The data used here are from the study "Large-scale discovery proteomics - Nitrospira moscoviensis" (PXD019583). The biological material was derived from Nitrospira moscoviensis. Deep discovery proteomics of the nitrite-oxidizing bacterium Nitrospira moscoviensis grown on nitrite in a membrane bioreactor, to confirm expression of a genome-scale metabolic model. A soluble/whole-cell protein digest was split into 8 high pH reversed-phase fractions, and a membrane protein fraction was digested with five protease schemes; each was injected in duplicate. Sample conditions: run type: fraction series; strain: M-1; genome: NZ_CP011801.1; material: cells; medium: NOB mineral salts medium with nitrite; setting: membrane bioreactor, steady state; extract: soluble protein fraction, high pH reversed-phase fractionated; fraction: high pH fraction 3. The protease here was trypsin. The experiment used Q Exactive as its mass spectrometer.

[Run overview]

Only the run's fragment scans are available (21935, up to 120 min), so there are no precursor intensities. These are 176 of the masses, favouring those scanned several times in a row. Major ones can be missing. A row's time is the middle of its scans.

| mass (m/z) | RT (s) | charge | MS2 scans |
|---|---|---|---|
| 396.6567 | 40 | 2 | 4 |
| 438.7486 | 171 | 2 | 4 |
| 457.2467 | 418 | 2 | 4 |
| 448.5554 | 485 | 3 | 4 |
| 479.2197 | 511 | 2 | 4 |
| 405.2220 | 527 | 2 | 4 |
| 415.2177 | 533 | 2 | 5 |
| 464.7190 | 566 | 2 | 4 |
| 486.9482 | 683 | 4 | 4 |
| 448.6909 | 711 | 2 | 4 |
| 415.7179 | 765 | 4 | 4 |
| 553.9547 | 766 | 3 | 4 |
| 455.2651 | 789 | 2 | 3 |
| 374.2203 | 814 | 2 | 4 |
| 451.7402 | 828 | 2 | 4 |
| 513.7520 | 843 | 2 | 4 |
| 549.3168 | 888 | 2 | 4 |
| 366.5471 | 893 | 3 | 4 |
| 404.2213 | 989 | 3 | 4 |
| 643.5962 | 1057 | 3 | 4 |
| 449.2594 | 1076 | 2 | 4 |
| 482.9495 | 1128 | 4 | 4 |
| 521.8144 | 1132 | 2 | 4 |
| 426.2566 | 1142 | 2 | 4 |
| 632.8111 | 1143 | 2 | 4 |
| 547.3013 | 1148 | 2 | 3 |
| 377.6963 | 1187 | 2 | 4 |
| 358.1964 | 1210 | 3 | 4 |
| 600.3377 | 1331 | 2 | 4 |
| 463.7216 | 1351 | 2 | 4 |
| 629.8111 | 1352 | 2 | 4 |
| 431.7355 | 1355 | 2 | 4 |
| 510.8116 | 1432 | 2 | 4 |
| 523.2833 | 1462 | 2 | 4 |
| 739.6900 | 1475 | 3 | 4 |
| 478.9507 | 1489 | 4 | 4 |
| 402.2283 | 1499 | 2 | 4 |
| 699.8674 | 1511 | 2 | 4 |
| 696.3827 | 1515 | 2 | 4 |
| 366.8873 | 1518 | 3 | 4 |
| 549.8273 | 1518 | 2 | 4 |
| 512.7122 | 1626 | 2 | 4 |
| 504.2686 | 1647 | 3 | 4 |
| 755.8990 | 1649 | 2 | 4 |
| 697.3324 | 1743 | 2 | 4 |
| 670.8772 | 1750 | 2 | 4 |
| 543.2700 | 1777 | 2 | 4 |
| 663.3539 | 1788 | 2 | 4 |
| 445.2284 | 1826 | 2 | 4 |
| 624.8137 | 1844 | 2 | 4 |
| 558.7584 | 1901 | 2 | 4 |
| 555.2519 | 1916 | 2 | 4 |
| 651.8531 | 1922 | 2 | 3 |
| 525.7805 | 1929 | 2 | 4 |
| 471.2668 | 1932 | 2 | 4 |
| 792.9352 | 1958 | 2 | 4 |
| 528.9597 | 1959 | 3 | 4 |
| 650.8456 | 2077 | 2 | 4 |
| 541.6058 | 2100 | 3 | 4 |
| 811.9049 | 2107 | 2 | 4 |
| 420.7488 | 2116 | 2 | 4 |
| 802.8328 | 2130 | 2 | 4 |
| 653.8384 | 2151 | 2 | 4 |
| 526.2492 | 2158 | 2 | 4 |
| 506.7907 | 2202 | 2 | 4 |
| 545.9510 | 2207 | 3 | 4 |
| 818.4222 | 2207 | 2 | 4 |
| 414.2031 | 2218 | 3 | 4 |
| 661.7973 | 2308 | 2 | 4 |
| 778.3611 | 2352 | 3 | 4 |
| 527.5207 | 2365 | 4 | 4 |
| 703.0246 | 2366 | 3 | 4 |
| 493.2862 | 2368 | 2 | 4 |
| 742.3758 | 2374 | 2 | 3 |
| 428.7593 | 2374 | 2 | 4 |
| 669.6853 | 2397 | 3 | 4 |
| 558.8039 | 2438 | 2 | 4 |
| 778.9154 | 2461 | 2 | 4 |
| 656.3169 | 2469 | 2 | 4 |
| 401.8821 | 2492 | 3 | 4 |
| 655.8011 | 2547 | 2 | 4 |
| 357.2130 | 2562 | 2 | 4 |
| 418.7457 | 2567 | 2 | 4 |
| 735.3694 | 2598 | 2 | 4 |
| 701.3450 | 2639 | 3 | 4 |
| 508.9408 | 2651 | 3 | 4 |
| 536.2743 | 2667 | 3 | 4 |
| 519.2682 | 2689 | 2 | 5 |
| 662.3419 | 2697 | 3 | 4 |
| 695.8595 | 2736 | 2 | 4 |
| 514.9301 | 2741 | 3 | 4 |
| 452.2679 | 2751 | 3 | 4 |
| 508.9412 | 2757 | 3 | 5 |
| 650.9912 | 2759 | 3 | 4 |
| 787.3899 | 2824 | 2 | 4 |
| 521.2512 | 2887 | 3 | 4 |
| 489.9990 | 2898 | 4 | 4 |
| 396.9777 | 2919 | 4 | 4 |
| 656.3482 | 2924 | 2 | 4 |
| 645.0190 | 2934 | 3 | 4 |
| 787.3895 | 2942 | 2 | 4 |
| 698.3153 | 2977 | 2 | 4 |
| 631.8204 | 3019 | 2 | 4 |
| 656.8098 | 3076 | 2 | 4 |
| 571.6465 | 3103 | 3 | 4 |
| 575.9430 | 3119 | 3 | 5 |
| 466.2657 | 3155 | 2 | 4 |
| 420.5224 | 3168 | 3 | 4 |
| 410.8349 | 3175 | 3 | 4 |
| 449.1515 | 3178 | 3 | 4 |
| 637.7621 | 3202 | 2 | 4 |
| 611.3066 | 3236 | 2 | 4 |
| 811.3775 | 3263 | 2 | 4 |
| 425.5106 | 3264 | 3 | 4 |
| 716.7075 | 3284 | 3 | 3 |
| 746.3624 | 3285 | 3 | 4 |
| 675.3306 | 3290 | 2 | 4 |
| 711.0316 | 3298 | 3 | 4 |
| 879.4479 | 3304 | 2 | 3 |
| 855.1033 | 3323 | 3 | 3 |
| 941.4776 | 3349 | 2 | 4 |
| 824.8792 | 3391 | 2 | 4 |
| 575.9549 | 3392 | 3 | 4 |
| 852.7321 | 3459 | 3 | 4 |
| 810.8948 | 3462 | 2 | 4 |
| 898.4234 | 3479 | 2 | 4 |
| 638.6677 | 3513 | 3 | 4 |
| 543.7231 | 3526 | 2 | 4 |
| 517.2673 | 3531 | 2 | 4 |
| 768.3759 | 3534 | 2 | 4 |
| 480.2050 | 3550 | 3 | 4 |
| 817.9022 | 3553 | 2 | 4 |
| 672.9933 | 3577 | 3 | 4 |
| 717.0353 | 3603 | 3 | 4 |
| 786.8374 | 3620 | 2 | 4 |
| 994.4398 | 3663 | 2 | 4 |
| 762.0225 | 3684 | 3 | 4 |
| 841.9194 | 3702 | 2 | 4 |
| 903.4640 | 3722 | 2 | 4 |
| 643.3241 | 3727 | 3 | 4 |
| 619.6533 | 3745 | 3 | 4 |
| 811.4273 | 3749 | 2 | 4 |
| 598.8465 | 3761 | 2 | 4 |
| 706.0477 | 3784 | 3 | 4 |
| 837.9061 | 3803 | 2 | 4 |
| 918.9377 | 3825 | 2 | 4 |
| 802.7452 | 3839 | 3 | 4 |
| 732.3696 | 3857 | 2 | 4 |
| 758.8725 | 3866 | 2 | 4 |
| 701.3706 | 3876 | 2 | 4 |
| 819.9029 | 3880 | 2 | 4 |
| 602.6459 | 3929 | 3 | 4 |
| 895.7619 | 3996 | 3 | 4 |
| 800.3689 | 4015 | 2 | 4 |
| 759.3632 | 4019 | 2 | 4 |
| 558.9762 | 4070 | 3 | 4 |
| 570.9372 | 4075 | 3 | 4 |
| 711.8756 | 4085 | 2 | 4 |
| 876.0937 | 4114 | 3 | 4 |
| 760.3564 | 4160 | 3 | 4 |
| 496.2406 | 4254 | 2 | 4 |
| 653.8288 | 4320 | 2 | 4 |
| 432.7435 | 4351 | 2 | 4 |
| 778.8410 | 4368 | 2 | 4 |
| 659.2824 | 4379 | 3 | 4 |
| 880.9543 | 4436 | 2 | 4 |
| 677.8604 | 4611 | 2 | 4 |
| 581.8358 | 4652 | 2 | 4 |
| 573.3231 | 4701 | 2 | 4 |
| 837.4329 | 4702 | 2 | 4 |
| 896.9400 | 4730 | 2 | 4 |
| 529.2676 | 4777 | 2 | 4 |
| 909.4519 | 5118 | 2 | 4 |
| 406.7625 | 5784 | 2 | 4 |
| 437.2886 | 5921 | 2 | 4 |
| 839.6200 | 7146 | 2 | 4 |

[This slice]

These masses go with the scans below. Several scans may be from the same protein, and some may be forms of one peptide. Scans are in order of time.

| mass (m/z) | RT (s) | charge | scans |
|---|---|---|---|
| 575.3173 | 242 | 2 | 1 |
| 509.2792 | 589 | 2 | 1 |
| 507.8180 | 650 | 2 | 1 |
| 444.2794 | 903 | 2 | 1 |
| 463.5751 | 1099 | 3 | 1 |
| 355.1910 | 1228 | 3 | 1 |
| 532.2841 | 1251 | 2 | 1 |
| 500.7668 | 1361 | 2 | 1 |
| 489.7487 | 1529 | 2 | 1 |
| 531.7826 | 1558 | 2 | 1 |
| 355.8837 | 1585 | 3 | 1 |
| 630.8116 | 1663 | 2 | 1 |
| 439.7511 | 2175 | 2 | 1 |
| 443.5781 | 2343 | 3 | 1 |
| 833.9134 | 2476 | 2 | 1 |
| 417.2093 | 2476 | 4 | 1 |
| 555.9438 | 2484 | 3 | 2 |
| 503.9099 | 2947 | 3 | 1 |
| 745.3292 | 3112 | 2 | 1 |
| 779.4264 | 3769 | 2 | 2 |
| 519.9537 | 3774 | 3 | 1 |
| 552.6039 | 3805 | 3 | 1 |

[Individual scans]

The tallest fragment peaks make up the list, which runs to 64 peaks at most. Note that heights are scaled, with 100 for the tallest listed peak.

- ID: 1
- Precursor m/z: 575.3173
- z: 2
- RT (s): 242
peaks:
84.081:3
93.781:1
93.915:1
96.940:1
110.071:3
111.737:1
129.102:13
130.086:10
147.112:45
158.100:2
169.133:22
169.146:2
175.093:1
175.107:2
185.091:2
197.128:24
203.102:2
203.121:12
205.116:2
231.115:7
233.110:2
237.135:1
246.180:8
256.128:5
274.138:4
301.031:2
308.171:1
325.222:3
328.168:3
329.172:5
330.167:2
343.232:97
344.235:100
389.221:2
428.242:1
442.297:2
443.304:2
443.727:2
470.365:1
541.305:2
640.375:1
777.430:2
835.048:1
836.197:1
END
Ranked matches: {"TTAVHVAHSVK": 0.99}
Peak labels: immonium K-NH3 84.081, immonium H 110.071, y1-H2O 129.102, y1-NH3 130.086, y1 147.112, a2 175.107, b2-H2O 185.091, b2 203.102, y2 246.180, b3-H2O 256.128, b3 274.138, internal-AVH 308.171, y7²⁺ 389.221, b9-H2O²⁺ 443.727, y5 541.305, y6 640.375, y7 777.430

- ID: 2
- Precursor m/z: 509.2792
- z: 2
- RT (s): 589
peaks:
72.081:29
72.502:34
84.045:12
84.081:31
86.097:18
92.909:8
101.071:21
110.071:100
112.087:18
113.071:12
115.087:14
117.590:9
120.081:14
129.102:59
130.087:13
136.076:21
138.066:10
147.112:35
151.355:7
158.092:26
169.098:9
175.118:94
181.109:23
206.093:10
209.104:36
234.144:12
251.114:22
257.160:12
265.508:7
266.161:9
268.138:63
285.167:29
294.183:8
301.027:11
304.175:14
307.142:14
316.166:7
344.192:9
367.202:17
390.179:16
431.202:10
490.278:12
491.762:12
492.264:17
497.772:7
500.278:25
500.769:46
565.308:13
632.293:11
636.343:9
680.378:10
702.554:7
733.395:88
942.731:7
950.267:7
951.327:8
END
Ranked matches: {"QRPAVQYR": 0.98}
Peak labels: immonium V 72.081, immonium Q-NH3 84.045, a1 101.071, immonium R-NH3 112.087, immonium Y 136.076, y1-NH3 158.092, internal-PA 169.098, y1 175.118, b2-NH3 268.138, b2 285.167, y6²⁺ 367.202, precursor-H2O²⁺ 500.278, precursor-NH3²⁺ 500.769, y4 565.308, y5 636.343, b6 680.378, y6 733.395

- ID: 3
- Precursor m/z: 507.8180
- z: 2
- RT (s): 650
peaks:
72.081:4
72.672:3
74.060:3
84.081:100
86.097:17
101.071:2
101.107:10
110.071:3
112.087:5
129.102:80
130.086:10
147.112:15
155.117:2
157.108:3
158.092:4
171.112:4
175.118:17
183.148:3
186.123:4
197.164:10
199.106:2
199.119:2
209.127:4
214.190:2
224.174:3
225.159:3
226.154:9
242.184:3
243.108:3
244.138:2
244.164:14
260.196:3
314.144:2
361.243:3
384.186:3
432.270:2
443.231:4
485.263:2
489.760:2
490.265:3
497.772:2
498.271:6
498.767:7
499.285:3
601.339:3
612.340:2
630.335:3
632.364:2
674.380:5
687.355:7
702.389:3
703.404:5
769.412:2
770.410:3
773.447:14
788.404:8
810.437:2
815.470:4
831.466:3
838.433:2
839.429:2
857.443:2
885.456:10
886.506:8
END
Ranked matches: {"KIVNQATLK": 0.99}
Peak labels: immonium V 72.081, immonium T 74.060, immonium K-NH3 84.081, immonium L/I 86.097, immonium Q 101.071, a1 101.107, y1-H2O 129.102, y1-NH3 130.086, y1 147.112, a2 214.190, b2-H2O 224.174, b2-NH3 225.159, b2 242.184, y2 260.196, y3 361.243, y6 674.380, y7 773.447
Likely also present: KPTGPMAGVR, 2+, precursor 507.28. Ions: y1 175.118, b2 226.154, y6 630.335, y7 687.355, y8 788.404, y9 885.456

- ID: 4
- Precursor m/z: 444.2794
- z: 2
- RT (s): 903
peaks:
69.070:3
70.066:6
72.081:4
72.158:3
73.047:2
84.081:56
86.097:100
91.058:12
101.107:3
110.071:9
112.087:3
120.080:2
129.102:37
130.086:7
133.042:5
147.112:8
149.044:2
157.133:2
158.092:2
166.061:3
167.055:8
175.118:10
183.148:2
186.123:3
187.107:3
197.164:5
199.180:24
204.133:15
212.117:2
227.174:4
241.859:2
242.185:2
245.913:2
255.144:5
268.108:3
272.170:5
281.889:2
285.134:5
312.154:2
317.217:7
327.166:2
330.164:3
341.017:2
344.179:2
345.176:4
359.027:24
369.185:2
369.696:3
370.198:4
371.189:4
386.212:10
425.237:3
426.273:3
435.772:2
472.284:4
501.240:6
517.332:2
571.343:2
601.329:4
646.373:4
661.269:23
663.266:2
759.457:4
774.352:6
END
Ranked matches: {"KLETVIGK": 0.99}
Peak labels: immonium V 72.081, immonium K-NH3 84.081, immonium L/I 86.097, a1 101.107, y1-H2O 129.102, y1-NH3 130.086, y1 147.112, y2-H2O 186.123, y2-NH3 187.107, y2 204.133, b2 242.185, internal-ETV-H2O 312.154, y3 317.217, internal-ETV 330.164, internal-LET 344.179, y5 517.332, b5 571.343, y6 646.373, y7 759.457

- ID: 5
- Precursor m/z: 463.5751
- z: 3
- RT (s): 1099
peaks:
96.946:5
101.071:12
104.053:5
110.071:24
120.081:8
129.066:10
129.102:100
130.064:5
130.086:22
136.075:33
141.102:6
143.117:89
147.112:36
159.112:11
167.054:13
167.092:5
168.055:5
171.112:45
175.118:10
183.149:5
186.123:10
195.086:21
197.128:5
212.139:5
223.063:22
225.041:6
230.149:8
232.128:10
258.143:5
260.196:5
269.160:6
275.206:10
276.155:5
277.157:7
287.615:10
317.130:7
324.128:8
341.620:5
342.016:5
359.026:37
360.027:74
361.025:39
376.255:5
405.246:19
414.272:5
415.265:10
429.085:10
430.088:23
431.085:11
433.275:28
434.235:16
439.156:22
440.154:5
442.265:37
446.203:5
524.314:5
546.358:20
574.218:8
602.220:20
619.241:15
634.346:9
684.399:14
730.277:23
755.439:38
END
Ranked matches: {"GHEDYQIIGTKK": 0.99}
Peak labels: immonium Q 101.071, immonium H 110.071, y1-H2O 129.102, y1-NH3 130.086, immonium Y 136.075, y1 147.112, a2 167.092, b2 195.086, y2 275.206, b3 324.128, y3 376.255, y4-H2O 415.265, y4 433.275, b4 439.156, y5 546.358, b5 602.220, b6 730.277

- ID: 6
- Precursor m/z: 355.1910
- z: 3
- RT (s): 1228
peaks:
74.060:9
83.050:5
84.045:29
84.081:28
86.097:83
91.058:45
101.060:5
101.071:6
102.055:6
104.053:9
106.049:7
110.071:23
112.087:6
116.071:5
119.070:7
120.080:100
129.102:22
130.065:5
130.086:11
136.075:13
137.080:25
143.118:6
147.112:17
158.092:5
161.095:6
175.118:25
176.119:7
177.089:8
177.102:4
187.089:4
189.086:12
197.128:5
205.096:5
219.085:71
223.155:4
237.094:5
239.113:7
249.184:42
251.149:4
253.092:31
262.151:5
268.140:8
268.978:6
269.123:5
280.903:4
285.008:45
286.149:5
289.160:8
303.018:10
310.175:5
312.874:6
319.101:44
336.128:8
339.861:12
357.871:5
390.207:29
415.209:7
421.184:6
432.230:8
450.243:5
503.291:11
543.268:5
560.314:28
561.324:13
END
Ranked matches: {"ERFQLTNR": 0.98}
Peak labels: immonium T 74.060, immonium E-H2O 84.045, immonium L/I 86.097, immonium Q 101.071, a1 102.055, immonium R-NH3 112.087, immonium F 120.080, y1-NH3 158.092, y1 175.118, b2-H2O 268.140, b2-NH3 269.123, b2 286.149, y2 289.160, y3 390.207, b3-H2O 415.209, internal-RFQ 432.230, y4 503.291, b4-H2O 543.268

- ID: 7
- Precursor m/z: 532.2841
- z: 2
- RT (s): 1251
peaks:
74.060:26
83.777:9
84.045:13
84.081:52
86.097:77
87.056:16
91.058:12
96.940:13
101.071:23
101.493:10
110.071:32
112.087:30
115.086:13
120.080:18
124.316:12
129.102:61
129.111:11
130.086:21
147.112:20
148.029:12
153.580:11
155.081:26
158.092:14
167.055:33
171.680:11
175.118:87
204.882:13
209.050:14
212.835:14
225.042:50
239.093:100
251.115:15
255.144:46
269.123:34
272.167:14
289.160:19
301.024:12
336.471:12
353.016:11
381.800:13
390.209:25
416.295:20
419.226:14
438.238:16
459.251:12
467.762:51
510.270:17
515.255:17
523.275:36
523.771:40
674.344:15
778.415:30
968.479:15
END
Same neutral mass as scan 6, in a different charge state and at about the same time. Shared peaks include scan 6's y1, y2 and y3.
Ranked matches: {"ERFQLTNR": 0.98}
Peak labels: immonium T 74.060, immonium E-H2O 84.045, immonium L/I 86.097, immonium N 87.056, immonium Q 101.071, immonium R-NH3 112.087, immonium F 120.080, y1-NH3 158.092, y1 175.118, b2-NH3 269.123, y2 289.160, y3 390.209, y7-NH3²⁺ 459.251, y7²⁺ 467.762, precursor-H2O²⁺ 523.275, precursor-NH3²⁺ 523.771, y6 778.415

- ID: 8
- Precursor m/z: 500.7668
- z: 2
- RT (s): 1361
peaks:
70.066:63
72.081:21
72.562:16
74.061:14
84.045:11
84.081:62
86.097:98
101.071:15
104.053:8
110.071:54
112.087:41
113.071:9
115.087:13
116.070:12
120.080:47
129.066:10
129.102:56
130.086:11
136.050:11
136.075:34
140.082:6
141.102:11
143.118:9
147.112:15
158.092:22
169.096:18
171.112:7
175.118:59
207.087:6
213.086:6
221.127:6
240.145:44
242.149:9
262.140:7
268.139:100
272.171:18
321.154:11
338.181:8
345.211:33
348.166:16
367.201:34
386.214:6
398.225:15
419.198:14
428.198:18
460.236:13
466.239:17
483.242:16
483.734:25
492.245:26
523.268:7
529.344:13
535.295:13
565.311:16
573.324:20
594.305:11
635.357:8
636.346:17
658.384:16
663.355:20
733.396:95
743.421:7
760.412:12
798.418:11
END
Compared with scan 2, this peptide measures about 17.02 Da lighter. The peaks in common include that scan's y1, y4, y5, y6 and y6²⁺. Shifted by that mass: that scan's b2 to 268.139, b6 to 663.355.
Ranked matches: {"(-17.03)-QRPAVQYR": 0.99}
Peak labels: immonium P 70.066, immonium V 72.081, a1 84.045, immonium Q 101.071, immonium R-NH3 112.087, immonium Y 136.075, internal-PA-CO 141.102, internal-AV-CO 143.118, y1-NH3 158.092, internal-PA 169.096, internal-AV 171.112, y1 175.118, a2 240.145, b2 268.139, y2-NH3 321.154, y2 338.181, b3-NH3 348.166, y6²⁺ 367.201, b4-NH3 419.198, y3 466.239, b5 535.295, y4 565.311, a6 635.357, y5 636.346, b6 663.355, y6 733.396

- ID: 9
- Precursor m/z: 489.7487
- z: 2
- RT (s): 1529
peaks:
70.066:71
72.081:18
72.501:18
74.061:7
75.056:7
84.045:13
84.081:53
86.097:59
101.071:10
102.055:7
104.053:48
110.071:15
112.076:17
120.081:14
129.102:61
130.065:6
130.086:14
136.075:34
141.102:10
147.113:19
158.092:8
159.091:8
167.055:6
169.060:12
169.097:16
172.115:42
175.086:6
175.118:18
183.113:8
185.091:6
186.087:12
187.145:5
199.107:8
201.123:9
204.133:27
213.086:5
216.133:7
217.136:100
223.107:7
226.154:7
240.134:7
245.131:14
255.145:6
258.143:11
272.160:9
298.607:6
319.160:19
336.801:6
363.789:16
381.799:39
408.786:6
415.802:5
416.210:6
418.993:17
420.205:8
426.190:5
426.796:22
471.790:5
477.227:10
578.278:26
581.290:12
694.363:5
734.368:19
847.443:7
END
Ranked matches: {"MIGVTGTN(+0.98)GK": 0.99}
Peak labels: immonium V 72.081, immonium T 74.061, immonium K-NH3 84.081, immonium L/I 86.097, immonium M 104.053, y1-H2O 129.102, y1-NH3 130.086, y1 147.113, y2 204.133, a2 217.136, internal-GVT-H2O 240.134, b2 245.131, internal-GVT 258.143, y3 319.160, y4 420.205, y5 477.227, y6 578.278, y8 734.368, y9 847.443

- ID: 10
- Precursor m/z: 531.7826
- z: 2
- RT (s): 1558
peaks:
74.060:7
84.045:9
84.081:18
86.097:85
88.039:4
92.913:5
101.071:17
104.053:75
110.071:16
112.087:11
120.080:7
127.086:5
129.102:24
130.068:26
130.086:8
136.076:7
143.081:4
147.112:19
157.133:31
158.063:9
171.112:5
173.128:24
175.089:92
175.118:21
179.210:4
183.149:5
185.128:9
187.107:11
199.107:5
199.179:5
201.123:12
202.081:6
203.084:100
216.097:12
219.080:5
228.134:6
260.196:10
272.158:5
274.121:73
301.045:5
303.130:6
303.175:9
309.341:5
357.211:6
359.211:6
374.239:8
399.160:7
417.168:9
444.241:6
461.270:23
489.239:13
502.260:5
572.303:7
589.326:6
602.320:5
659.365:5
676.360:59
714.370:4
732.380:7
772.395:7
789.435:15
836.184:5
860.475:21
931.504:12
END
Ranked matches: {"MAAISQSNLK": 0.99}
Peak labels: immonium Q-NH3 84.045, immonium K-NH3 84.081, immonium L/I 86.097, immonium Q 101.071, immonium M 104.053, y1-H2O 129.102, y1-NH3 130.086, internal-AA 143.081, y1 147.112, internal-AI-CO 157.133, internal-IS-CO 173.128, a2 175.089, internal-AI 185.128, internal-IS 201.123, internal-SN 202.081, b2 203.084, internal-SQ 216.097, internal-NL 228.134, y2 260.196, internal-AIS 272.158, b3 274.121, internal-SQS 303.130, y3-NH3 357.211, y3 374.239, internal-SQSN 417.168, y4-NH3 444.241, y4 461.270, y5-NH3 572.303, y5 589.326, y6 676.360, y7 789.435, y8 860.475

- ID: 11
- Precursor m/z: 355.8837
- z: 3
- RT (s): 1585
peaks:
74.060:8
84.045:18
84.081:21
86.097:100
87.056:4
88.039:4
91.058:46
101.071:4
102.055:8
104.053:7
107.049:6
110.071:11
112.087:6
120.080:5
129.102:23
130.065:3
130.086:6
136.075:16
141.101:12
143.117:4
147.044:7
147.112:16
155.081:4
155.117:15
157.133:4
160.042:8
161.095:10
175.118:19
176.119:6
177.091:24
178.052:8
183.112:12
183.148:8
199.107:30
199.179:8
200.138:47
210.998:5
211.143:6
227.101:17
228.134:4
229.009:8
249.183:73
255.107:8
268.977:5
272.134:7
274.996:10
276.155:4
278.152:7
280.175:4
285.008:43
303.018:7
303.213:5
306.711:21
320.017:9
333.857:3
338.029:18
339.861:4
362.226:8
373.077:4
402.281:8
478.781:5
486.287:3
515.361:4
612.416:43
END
Ranked matches: {"NIPEPLVKR": 0.99}
Peak labels: immonium E-H2O 84.045, immonium K-NH3 84.081, immonium L/I 86.097, a1 87.056, immonium E 102.055, immonium R-NH3 112.087, y1 175.118, a2 200.138, b2 228.134, y7³⁺ 280.175, y2 303.213, y5²⁺ 306.711, y6-H2O²⁺ 362.226, y3 402.281, y4 515.361, y5 612.416

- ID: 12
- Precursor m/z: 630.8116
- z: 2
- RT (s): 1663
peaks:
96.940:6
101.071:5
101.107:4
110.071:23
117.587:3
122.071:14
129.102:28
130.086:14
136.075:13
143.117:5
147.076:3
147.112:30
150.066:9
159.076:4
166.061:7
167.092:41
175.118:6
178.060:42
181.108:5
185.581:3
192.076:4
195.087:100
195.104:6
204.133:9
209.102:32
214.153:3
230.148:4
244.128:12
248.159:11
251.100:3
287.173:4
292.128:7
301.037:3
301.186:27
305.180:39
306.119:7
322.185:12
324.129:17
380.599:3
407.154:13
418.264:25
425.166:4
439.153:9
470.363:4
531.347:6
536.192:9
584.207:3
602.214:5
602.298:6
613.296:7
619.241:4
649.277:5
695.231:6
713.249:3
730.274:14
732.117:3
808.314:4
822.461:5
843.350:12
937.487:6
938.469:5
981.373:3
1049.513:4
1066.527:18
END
Compared with scan 5, this peptide measures about 128.09 Da lighter. The peaks in common include that scan's b2, b3, b4, b5, b6 and y1. Moved by the same mass: scan 5's y3 to 248.159 (y2 here), y4 to 305.180 (y3 here), y5 to 418.264 (y4 here).
Ranked matches: {"GHEDYQIIGTK": 0.99}
Peak labels: immonium Q 101.071, immonium K 101.107, immonium H 110.071, y1-H2O 129.102, y1-NH3 130.086, immonium Y 136.075, y1 147.112, internal-GT 159.076, a2 167.092, b2 195.087, y2-H2O 230.148, y2 248.159, y3-H2O 287.173, internal-YQ 292.128, y3 305.180, b3-H2O 306.119, b3 324.129, internal-DYQ 407.154, y4 418.264, b4 439.153, y5 531.347, internal-EDYQ 536.192, b5-H2O 584.207, b5 602.214, y10²⁺ 602.298, b6-NH3 713.249, b6 730.274, y7 822.461, b7 843.350, y8 937.487, y9-NH3 1049.513, y9 1066.527

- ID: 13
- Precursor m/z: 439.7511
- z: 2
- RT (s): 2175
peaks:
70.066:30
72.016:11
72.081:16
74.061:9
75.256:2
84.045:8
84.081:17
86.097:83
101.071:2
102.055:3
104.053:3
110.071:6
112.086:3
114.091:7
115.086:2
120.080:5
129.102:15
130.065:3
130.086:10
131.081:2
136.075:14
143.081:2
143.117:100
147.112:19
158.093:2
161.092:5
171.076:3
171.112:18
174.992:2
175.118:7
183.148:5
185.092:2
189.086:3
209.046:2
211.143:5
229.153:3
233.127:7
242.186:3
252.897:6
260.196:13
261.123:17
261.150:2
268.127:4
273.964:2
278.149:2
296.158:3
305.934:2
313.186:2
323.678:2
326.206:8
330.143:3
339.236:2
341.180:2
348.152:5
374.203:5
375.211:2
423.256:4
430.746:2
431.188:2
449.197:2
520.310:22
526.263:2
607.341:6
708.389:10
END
Ranked matches: {"GLTSPYLK": 0.99}
Peak labels: immonium P 70.066, immonium T 74.061, immonium K-NH3 84.081, immonium L/I 86.097, y1-H2O 129.102, y1-NH3 130.086, immonium Y 136.075, a2 143.117, y1 147.112, internal-TS-CO 161.092, internal-TS-H2O 171.076, b2 171.112, internal-SP 185.092, internal-TS 189.086, internal-PY-CO 233.127, y2-H2O 242.186, y2 260.196, internal-PY 261.123, internal-SPY-H2O 330.143, b4-H2O 341.180, internal-SPY 348.152, internal-PYL 374.203, y3 423.256, precursor-H2O²⁺ 430.746, internal-TSPY 449.197, y4 520.310, y5 607.341, y6 708.389

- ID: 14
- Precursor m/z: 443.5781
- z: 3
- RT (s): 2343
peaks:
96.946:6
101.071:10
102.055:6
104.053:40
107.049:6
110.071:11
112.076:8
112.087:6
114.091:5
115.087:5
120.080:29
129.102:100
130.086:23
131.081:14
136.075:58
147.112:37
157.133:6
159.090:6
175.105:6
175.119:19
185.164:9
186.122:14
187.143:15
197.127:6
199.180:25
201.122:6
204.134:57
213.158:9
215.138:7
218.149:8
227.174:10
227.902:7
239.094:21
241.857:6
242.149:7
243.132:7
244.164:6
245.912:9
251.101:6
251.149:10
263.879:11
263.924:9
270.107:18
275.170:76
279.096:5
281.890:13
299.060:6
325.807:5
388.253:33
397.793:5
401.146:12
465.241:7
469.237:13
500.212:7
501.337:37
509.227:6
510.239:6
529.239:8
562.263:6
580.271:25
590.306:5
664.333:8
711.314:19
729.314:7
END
Ranked matches: {"EAKPGDMVLIAGK": 0.99}
Peak labels: a1 102.055, immonium M 104.053, y1-H2O 129.102, y1-NH3 130.086, y1 147.112, y2-H2O 186.122, y2 204.134, internal-IAG 242.149, internal-PGD 270.107, y3 275.170, y4 388.253, internal-PGDM 401.146, b5-H2O 465.241, internal-PGDMV 500.212, y5 501.337, b6-H2O 580.271, b7-H2O 711.314, b7 729.314

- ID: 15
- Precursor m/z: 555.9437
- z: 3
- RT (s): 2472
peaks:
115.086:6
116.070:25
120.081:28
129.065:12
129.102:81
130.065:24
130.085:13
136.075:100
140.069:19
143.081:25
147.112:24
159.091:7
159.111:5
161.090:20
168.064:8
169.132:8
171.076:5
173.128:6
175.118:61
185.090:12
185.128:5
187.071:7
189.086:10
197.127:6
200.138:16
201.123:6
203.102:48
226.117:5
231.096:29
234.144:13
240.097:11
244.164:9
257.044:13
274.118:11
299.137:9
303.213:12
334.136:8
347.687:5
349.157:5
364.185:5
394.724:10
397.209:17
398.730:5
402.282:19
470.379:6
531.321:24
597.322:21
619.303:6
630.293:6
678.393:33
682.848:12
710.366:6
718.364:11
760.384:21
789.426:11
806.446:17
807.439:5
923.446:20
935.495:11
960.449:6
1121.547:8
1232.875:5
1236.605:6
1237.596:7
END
Ranked matches: {"TEAKDWEQFEVKR": 0.99}
Peak labels: immonium F 120.081, immonium W 159.091, y1 175.118, a2 203.102, b2 231.096, y2 303.213, y6-H2O²⁺ 394.724, y3 402.282, y4 531.321, y5 678.393, y10²⁺ 682.848, y11²⁺ 718.364, y6-NH3 789.426, y6 806.446, y7 935.495, y9 1236.605
Likely also present: STYYSLYSK, 2+, precursor 556.27. Ions: y1 147.112, b2 189.086, y2 234.144, y3 397.209, y5 597.322, y6 760.384, y7 923.446

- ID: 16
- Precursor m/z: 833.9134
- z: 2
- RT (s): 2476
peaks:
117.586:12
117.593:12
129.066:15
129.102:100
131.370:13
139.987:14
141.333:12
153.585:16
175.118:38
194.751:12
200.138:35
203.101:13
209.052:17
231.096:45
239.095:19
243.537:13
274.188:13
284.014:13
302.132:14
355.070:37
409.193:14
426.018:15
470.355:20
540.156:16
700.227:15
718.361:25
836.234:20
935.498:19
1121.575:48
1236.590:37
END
Ranked matches: {"TEAKDWEQFEVKR at M+1": 0.99}
Peak labels: y1 175.118, a2 203.101, b2 231.096, b3 302.132, y11²⁺ 718.361, y7 935.498, y8 1121.575, y9 1236.590

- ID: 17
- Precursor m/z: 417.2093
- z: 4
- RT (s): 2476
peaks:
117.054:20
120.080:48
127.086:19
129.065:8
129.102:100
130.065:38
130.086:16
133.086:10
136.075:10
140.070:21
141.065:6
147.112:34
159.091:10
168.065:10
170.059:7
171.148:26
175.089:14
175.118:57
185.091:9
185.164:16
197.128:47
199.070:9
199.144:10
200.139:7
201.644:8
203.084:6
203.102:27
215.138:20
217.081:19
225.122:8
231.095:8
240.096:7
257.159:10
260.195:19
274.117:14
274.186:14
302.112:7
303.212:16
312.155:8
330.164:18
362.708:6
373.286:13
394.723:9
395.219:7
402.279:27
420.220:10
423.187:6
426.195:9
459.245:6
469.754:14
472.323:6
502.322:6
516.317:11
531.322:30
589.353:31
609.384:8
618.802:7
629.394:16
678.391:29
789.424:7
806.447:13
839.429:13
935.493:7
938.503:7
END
The same neutral mass as scan 15, in a different charge state and at about the same time. Recurring here: that scan's b2, y1, y2, y3, y4, y5, y6 and y7.
Ranked matches: {"TEAKDWEQFEVKR": 0.99}
Peak labels: immonium F 120.080, immonium W 159.091, y1 175.118, y3²⁺ 201.644, a2 203.102, b2 231.095, y4-H2O²⁺ 257.159, y2 303.212, y6-H2O²⁺ 394.723, y6-NH3²⁺ 395.219, y3 402.279, y7-H2O²⁺ 459.245, y4 531.322, y9²⁺ 618.802, y5 678.391, y6-NH3 789.424, y6 806.447, y7 935.493
Likely also present: VVIVDDHVVVR, 3+, precursor 417.25. Ions: b2 199.144, y2 274.186, y4 472.323, y5 609.384, y7 839.429, y8 938.503

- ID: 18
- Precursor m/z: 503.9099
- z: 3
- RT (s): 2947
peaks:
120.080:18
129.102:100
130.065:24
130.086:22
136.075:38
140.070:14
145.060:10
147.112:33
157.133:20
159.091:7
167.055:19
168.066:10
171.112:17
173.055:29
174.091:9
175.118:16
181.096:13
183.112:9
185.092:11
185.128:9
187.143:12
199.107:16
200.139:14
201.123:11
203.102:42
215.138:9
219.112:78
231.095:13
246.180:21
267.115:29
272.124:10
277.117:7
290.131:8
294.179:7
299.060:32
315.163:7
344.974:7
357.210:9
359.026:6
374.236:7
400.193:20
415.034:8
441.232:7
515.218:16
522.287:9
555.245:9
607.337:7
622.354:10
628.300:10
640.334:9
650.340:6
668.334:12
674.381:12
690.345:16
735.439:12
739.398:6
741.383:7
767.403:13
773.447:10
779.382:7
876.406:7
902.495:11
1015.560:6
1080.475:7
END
Against scan 17, the neutral mass is about 156.10 Da lighter. The peaks in common include scan 17's b2. Moved by the same mass: that scan's y2 to 147.112 (y1 here), y3 to 246.180 (y2 here), y5 to 522.287 (y4 here), y6 to 650.340 (y5 here), y7 to 779.382 (y6 here).
Ranked matches: {"TEAKDWEQFEVK": 0.99}
Peak labels: immonium F 120.080, y1-H2O 129.102, y1-NH3 130.086, y1 147.112, immonium W 159.091, a2 203.102, b2 231.095, y2 246.180, y3-H2O 357.210, y4 522.287, y5 650.340, y6 779.382, y8 1080.475

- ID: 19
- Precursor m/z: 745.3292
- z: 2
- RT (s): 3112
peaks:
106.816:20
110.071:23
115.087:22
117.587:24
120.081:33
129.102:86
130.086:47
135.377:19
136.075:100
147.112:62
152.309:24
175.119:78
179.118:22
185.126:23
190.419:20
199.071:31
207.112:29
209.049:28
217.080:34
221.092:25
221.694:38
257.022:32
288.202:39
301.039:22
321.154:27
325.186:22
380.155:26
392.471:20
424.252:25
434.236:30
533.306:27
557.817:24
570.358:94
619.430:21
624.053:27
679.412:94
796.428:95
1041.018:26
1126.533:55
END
Ranked matches: {"TDM(+15.99)GGSEPTYFLR": 0.90}
Peak labels: immonium F 120.081, immonium Y 136.075, y1 175.119, b2-H2O 199.071, b2 217.080, y2 288.202, y6 796.428, y10 1126.533

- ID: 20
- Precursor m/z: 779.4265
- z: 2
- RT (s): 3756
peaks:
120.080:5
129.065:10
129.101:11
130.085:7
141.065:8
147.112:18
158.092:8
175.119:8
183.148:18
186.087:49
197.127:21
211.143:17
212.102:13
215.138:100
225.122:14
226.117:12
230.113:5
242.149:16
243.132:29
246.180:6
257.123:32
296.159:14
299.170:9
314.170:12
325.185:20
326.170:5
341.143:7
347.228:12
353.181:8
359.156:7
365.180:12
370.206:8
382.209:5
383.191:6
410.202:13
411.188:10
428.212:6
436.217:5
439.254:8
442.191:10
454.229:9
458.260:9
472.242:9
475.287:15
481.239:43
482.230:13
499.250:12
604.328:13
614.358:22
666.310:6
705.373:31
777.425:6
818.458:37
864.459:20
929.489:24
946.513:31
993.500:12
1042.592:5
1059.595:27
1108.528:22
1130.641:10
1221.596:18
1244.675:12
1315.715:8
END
Ranked matches: {"EIANALQITEQTVK": 0.99}
Peak labels: y1-H2O 129.101, y1-NH3 130.085, y1 147.112, internal-AN-CO 158.092, internal-AN 186.087, internal-QT-H2O 212.102, a2 215.138, b2-H2O 225.122, internal-QT 230.113, internal-LQ 242.149, b2 243.132, y2 246.180, internal-ANA 257.123, b3-H2O 296.159, internal-IAN 299.170, b3 314.170, internal-TEQ-H2O 341.143, y3 347.228, internal-TEQ 359.156, internal-IANA 370.206, b4-H2O 410.202, b4-NH3 411.188, b4 428.212, y4-NH3 458.260, y4 475.287, b5-H2O 481.239, b5 499.250, y5 604.328, y6 705.373, y7 818.458, y8-NH3 929.489, y8 946.513, y9 1059.595, y10 1130.641, y11 1244.675, y12 1315.715
Likely also present: GAPLLDESYPTIQR, 2+, precursor 780.40. Ions: b2 129.065, y1 175.119, b3 226.117, y5 614.358, y6 777.425, y8 993.500, y9 1108.528

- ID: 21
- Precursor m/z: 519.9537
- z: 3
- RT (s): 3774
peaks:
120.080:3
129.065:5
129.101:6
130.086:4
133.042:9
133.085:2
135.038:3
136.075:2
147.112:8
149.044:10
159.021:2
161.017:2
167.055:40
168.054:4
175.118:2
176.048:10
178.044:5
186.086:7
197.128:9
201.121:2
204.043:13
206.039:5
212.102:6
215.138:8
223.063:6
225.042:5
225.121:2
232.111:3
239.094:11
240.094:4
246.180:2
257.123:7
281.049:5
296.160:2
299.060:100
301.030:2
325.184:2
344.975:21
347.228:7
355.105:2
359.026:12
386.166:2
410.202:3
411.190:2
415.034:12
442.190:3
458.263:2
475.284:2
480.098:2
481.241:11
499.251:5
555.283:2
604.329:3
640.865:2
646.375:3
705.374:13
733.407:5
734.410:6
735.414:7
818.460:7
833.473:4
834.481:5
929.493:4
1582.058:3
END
The same neutral mass as scan 20, in a different charge state and at about the same time. The peaks in common include scan 20's b5, y1, y2, y3, y4, y5, y6 and y7.
Ranked matches: {"EIANALQITEQTVK": 0.99}
Peak labels: y1-H2O 129.101, y1-NH3 130.086, y1 147.112, a2 215.138, b2-H2O 225.121, y2 246.180, b3-H2O 296.160, y3 347.228, b4-H2O 410.202, b4-NH3 411.190, y4-NH3 458.263, y4 475.284, b5-H2O 481.241, b5 499.251, y5 604.329, y6 705.374, y7 818.460, y8-NH3 929.493

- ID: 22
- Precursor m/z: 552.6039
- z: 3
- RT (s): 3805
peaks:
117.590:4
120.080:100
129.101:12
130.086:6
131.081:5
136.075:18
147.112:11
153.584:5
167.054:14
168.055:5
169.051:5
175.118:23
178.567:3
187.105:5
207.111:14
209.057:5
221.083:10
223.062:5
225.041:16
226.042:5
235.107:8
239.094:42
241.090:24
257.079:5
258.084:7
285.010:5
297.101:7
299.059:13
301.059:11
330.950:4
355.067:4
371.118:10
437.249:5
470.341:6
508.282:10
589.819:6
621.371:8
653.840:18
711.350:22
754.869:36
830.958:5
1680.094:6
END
Ranked matches: {"FSDEEGRDVLAYVR": 0.99}
Peak labels: immonium F 120.080, immonium Y 136.075, y1 175.118, a2 207.111, b2 235.107, y3 437.249, y4 508.282, y5 621.371, y11²⁺ 653.840, y12²⁺ 711.350, y13²⁺ 754.869

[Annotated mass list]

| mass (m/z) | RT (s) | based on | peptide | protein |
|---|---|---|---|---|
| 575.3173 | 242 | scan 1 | TTAVHVAHSVK | gamma-glutamyl-gamma-aminobutyrate hydrolase (A0A0K2G6R9) |
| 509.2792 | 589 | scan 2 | QRPAVQYR | murE |
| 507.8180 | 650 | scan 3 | KIVNQATLK | gamma-glutamyl-gamma-aminobutyrate hydrolase (A0A0K2G6R9) |
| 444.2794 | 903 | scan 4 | KLETVIGK | ParB-like N-terminal domain-containing protein (A0A0K2G6C6) |
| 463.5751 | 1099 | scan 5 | GHEDYQIIGTKK | murE |
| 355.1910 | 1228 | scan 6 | ERFQLTNR | HTH luxR-type domain-containing protein (A0A0K2GFT1) |
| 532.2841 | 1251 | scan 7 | ERFQLTNR | HTH luxR-type domain-containing protein (A0A0K2GFT1) |
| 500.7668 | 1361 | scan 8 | (-17.03)-QRPAVQYR | murE |
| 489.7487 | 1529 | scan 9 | MIGVTGTN(+0.98)GK | murE |
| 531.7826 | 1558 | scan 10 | MAAISQSNLK | Tktl |
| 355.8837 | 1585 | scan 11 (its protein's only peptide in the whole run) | NIPEPLVKR | Antitoxin FitA-like ribbon-helix-helix domain-containing protein (A0A0K2GJU7) (rests on one peptide) |
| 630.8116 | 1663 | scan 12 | GHEDYQIIGTK | murE |
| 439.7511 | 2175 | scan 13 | GLTSPYLK | ParB-like N-terminal domain-containing protein (A0A0K2G6C6) |
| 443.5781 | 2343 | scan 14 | EAKPGDMVLIAGK | murE |
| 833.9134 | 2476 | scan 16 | TEAKDWEQFEVKR at M+1 | HTH luxR-type domain-containing protein (A0A0K2GFT1) |
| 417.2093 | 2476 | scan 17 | TEAKDWEQFEVKR | HTH luxR-type domain-containing protein (A0A0K2GFT1) |
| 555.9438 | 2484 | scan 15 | TEAKDWEQFEVKR | HTH luxR-type domain-containing protein (A0A0K2GFT1) |
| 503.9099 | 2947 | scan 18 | TEAKDWEQFEVK | HTH luxR-type domain-containing protein (A0A0K2GFT1) |
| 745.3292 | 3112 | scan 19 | TDM(+15.99)GGSEPTYFLR | gamma-glutamyl-gamma-aminobutyrate hydrolase (A0A0K2G6R9) |
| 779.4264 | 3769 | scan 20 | EIANALQITEQTVK | HTH luxR-type domain-containing protein (A0A0K2GFT1) |
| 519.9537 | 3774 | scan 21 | EIANALQITEQTVK | HTH luxR-type domain-containing protein (A0A0K2GFT1) |
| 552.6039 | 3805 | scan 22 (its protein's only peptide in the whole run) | FSDEEGRDVLAYVR | Putative Cytochrome c55x (A0A0K2GIA5) (rests on one peptide) |

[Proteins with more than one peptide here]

- Scans 1, 3 and 19: 3 peptides of gamma-glutamyl-gamma-aminobutyrate hydrolase (NITMOv2_0185, A0A0K2G6R9). These scans cover residues 17-29, 148-158 and 167-175 of its 246 residues.
- Scans 2, 5, 8, 9, 12 and 14: 5 peptides of UDP-N-acetylmuramoyl-L-alanyl-D-glutamate--2,6-diaminopimelate ligase (murE, A0A0K2G7X0). These scans cover residues 108-117, 434-441 and 456-480 of its 500 residues.
- Scans 4 and 13: 2 peptides of ParB-like N-terminal domain-containing protein (NITMOv2_0036, A0A0K2G6C6). These scans cover residues 93-100 and 266-273 of its 330 residues.
- Scans 6, 7, 15, 16, 17, 18, 20 and 21: 4 peptides of HTH luxR-type domain-containing protein (NITMOv2_3419, A0A0K2GFT1). These scans cover residues 82-94, 141-148 and 164-177 of its 202 residues.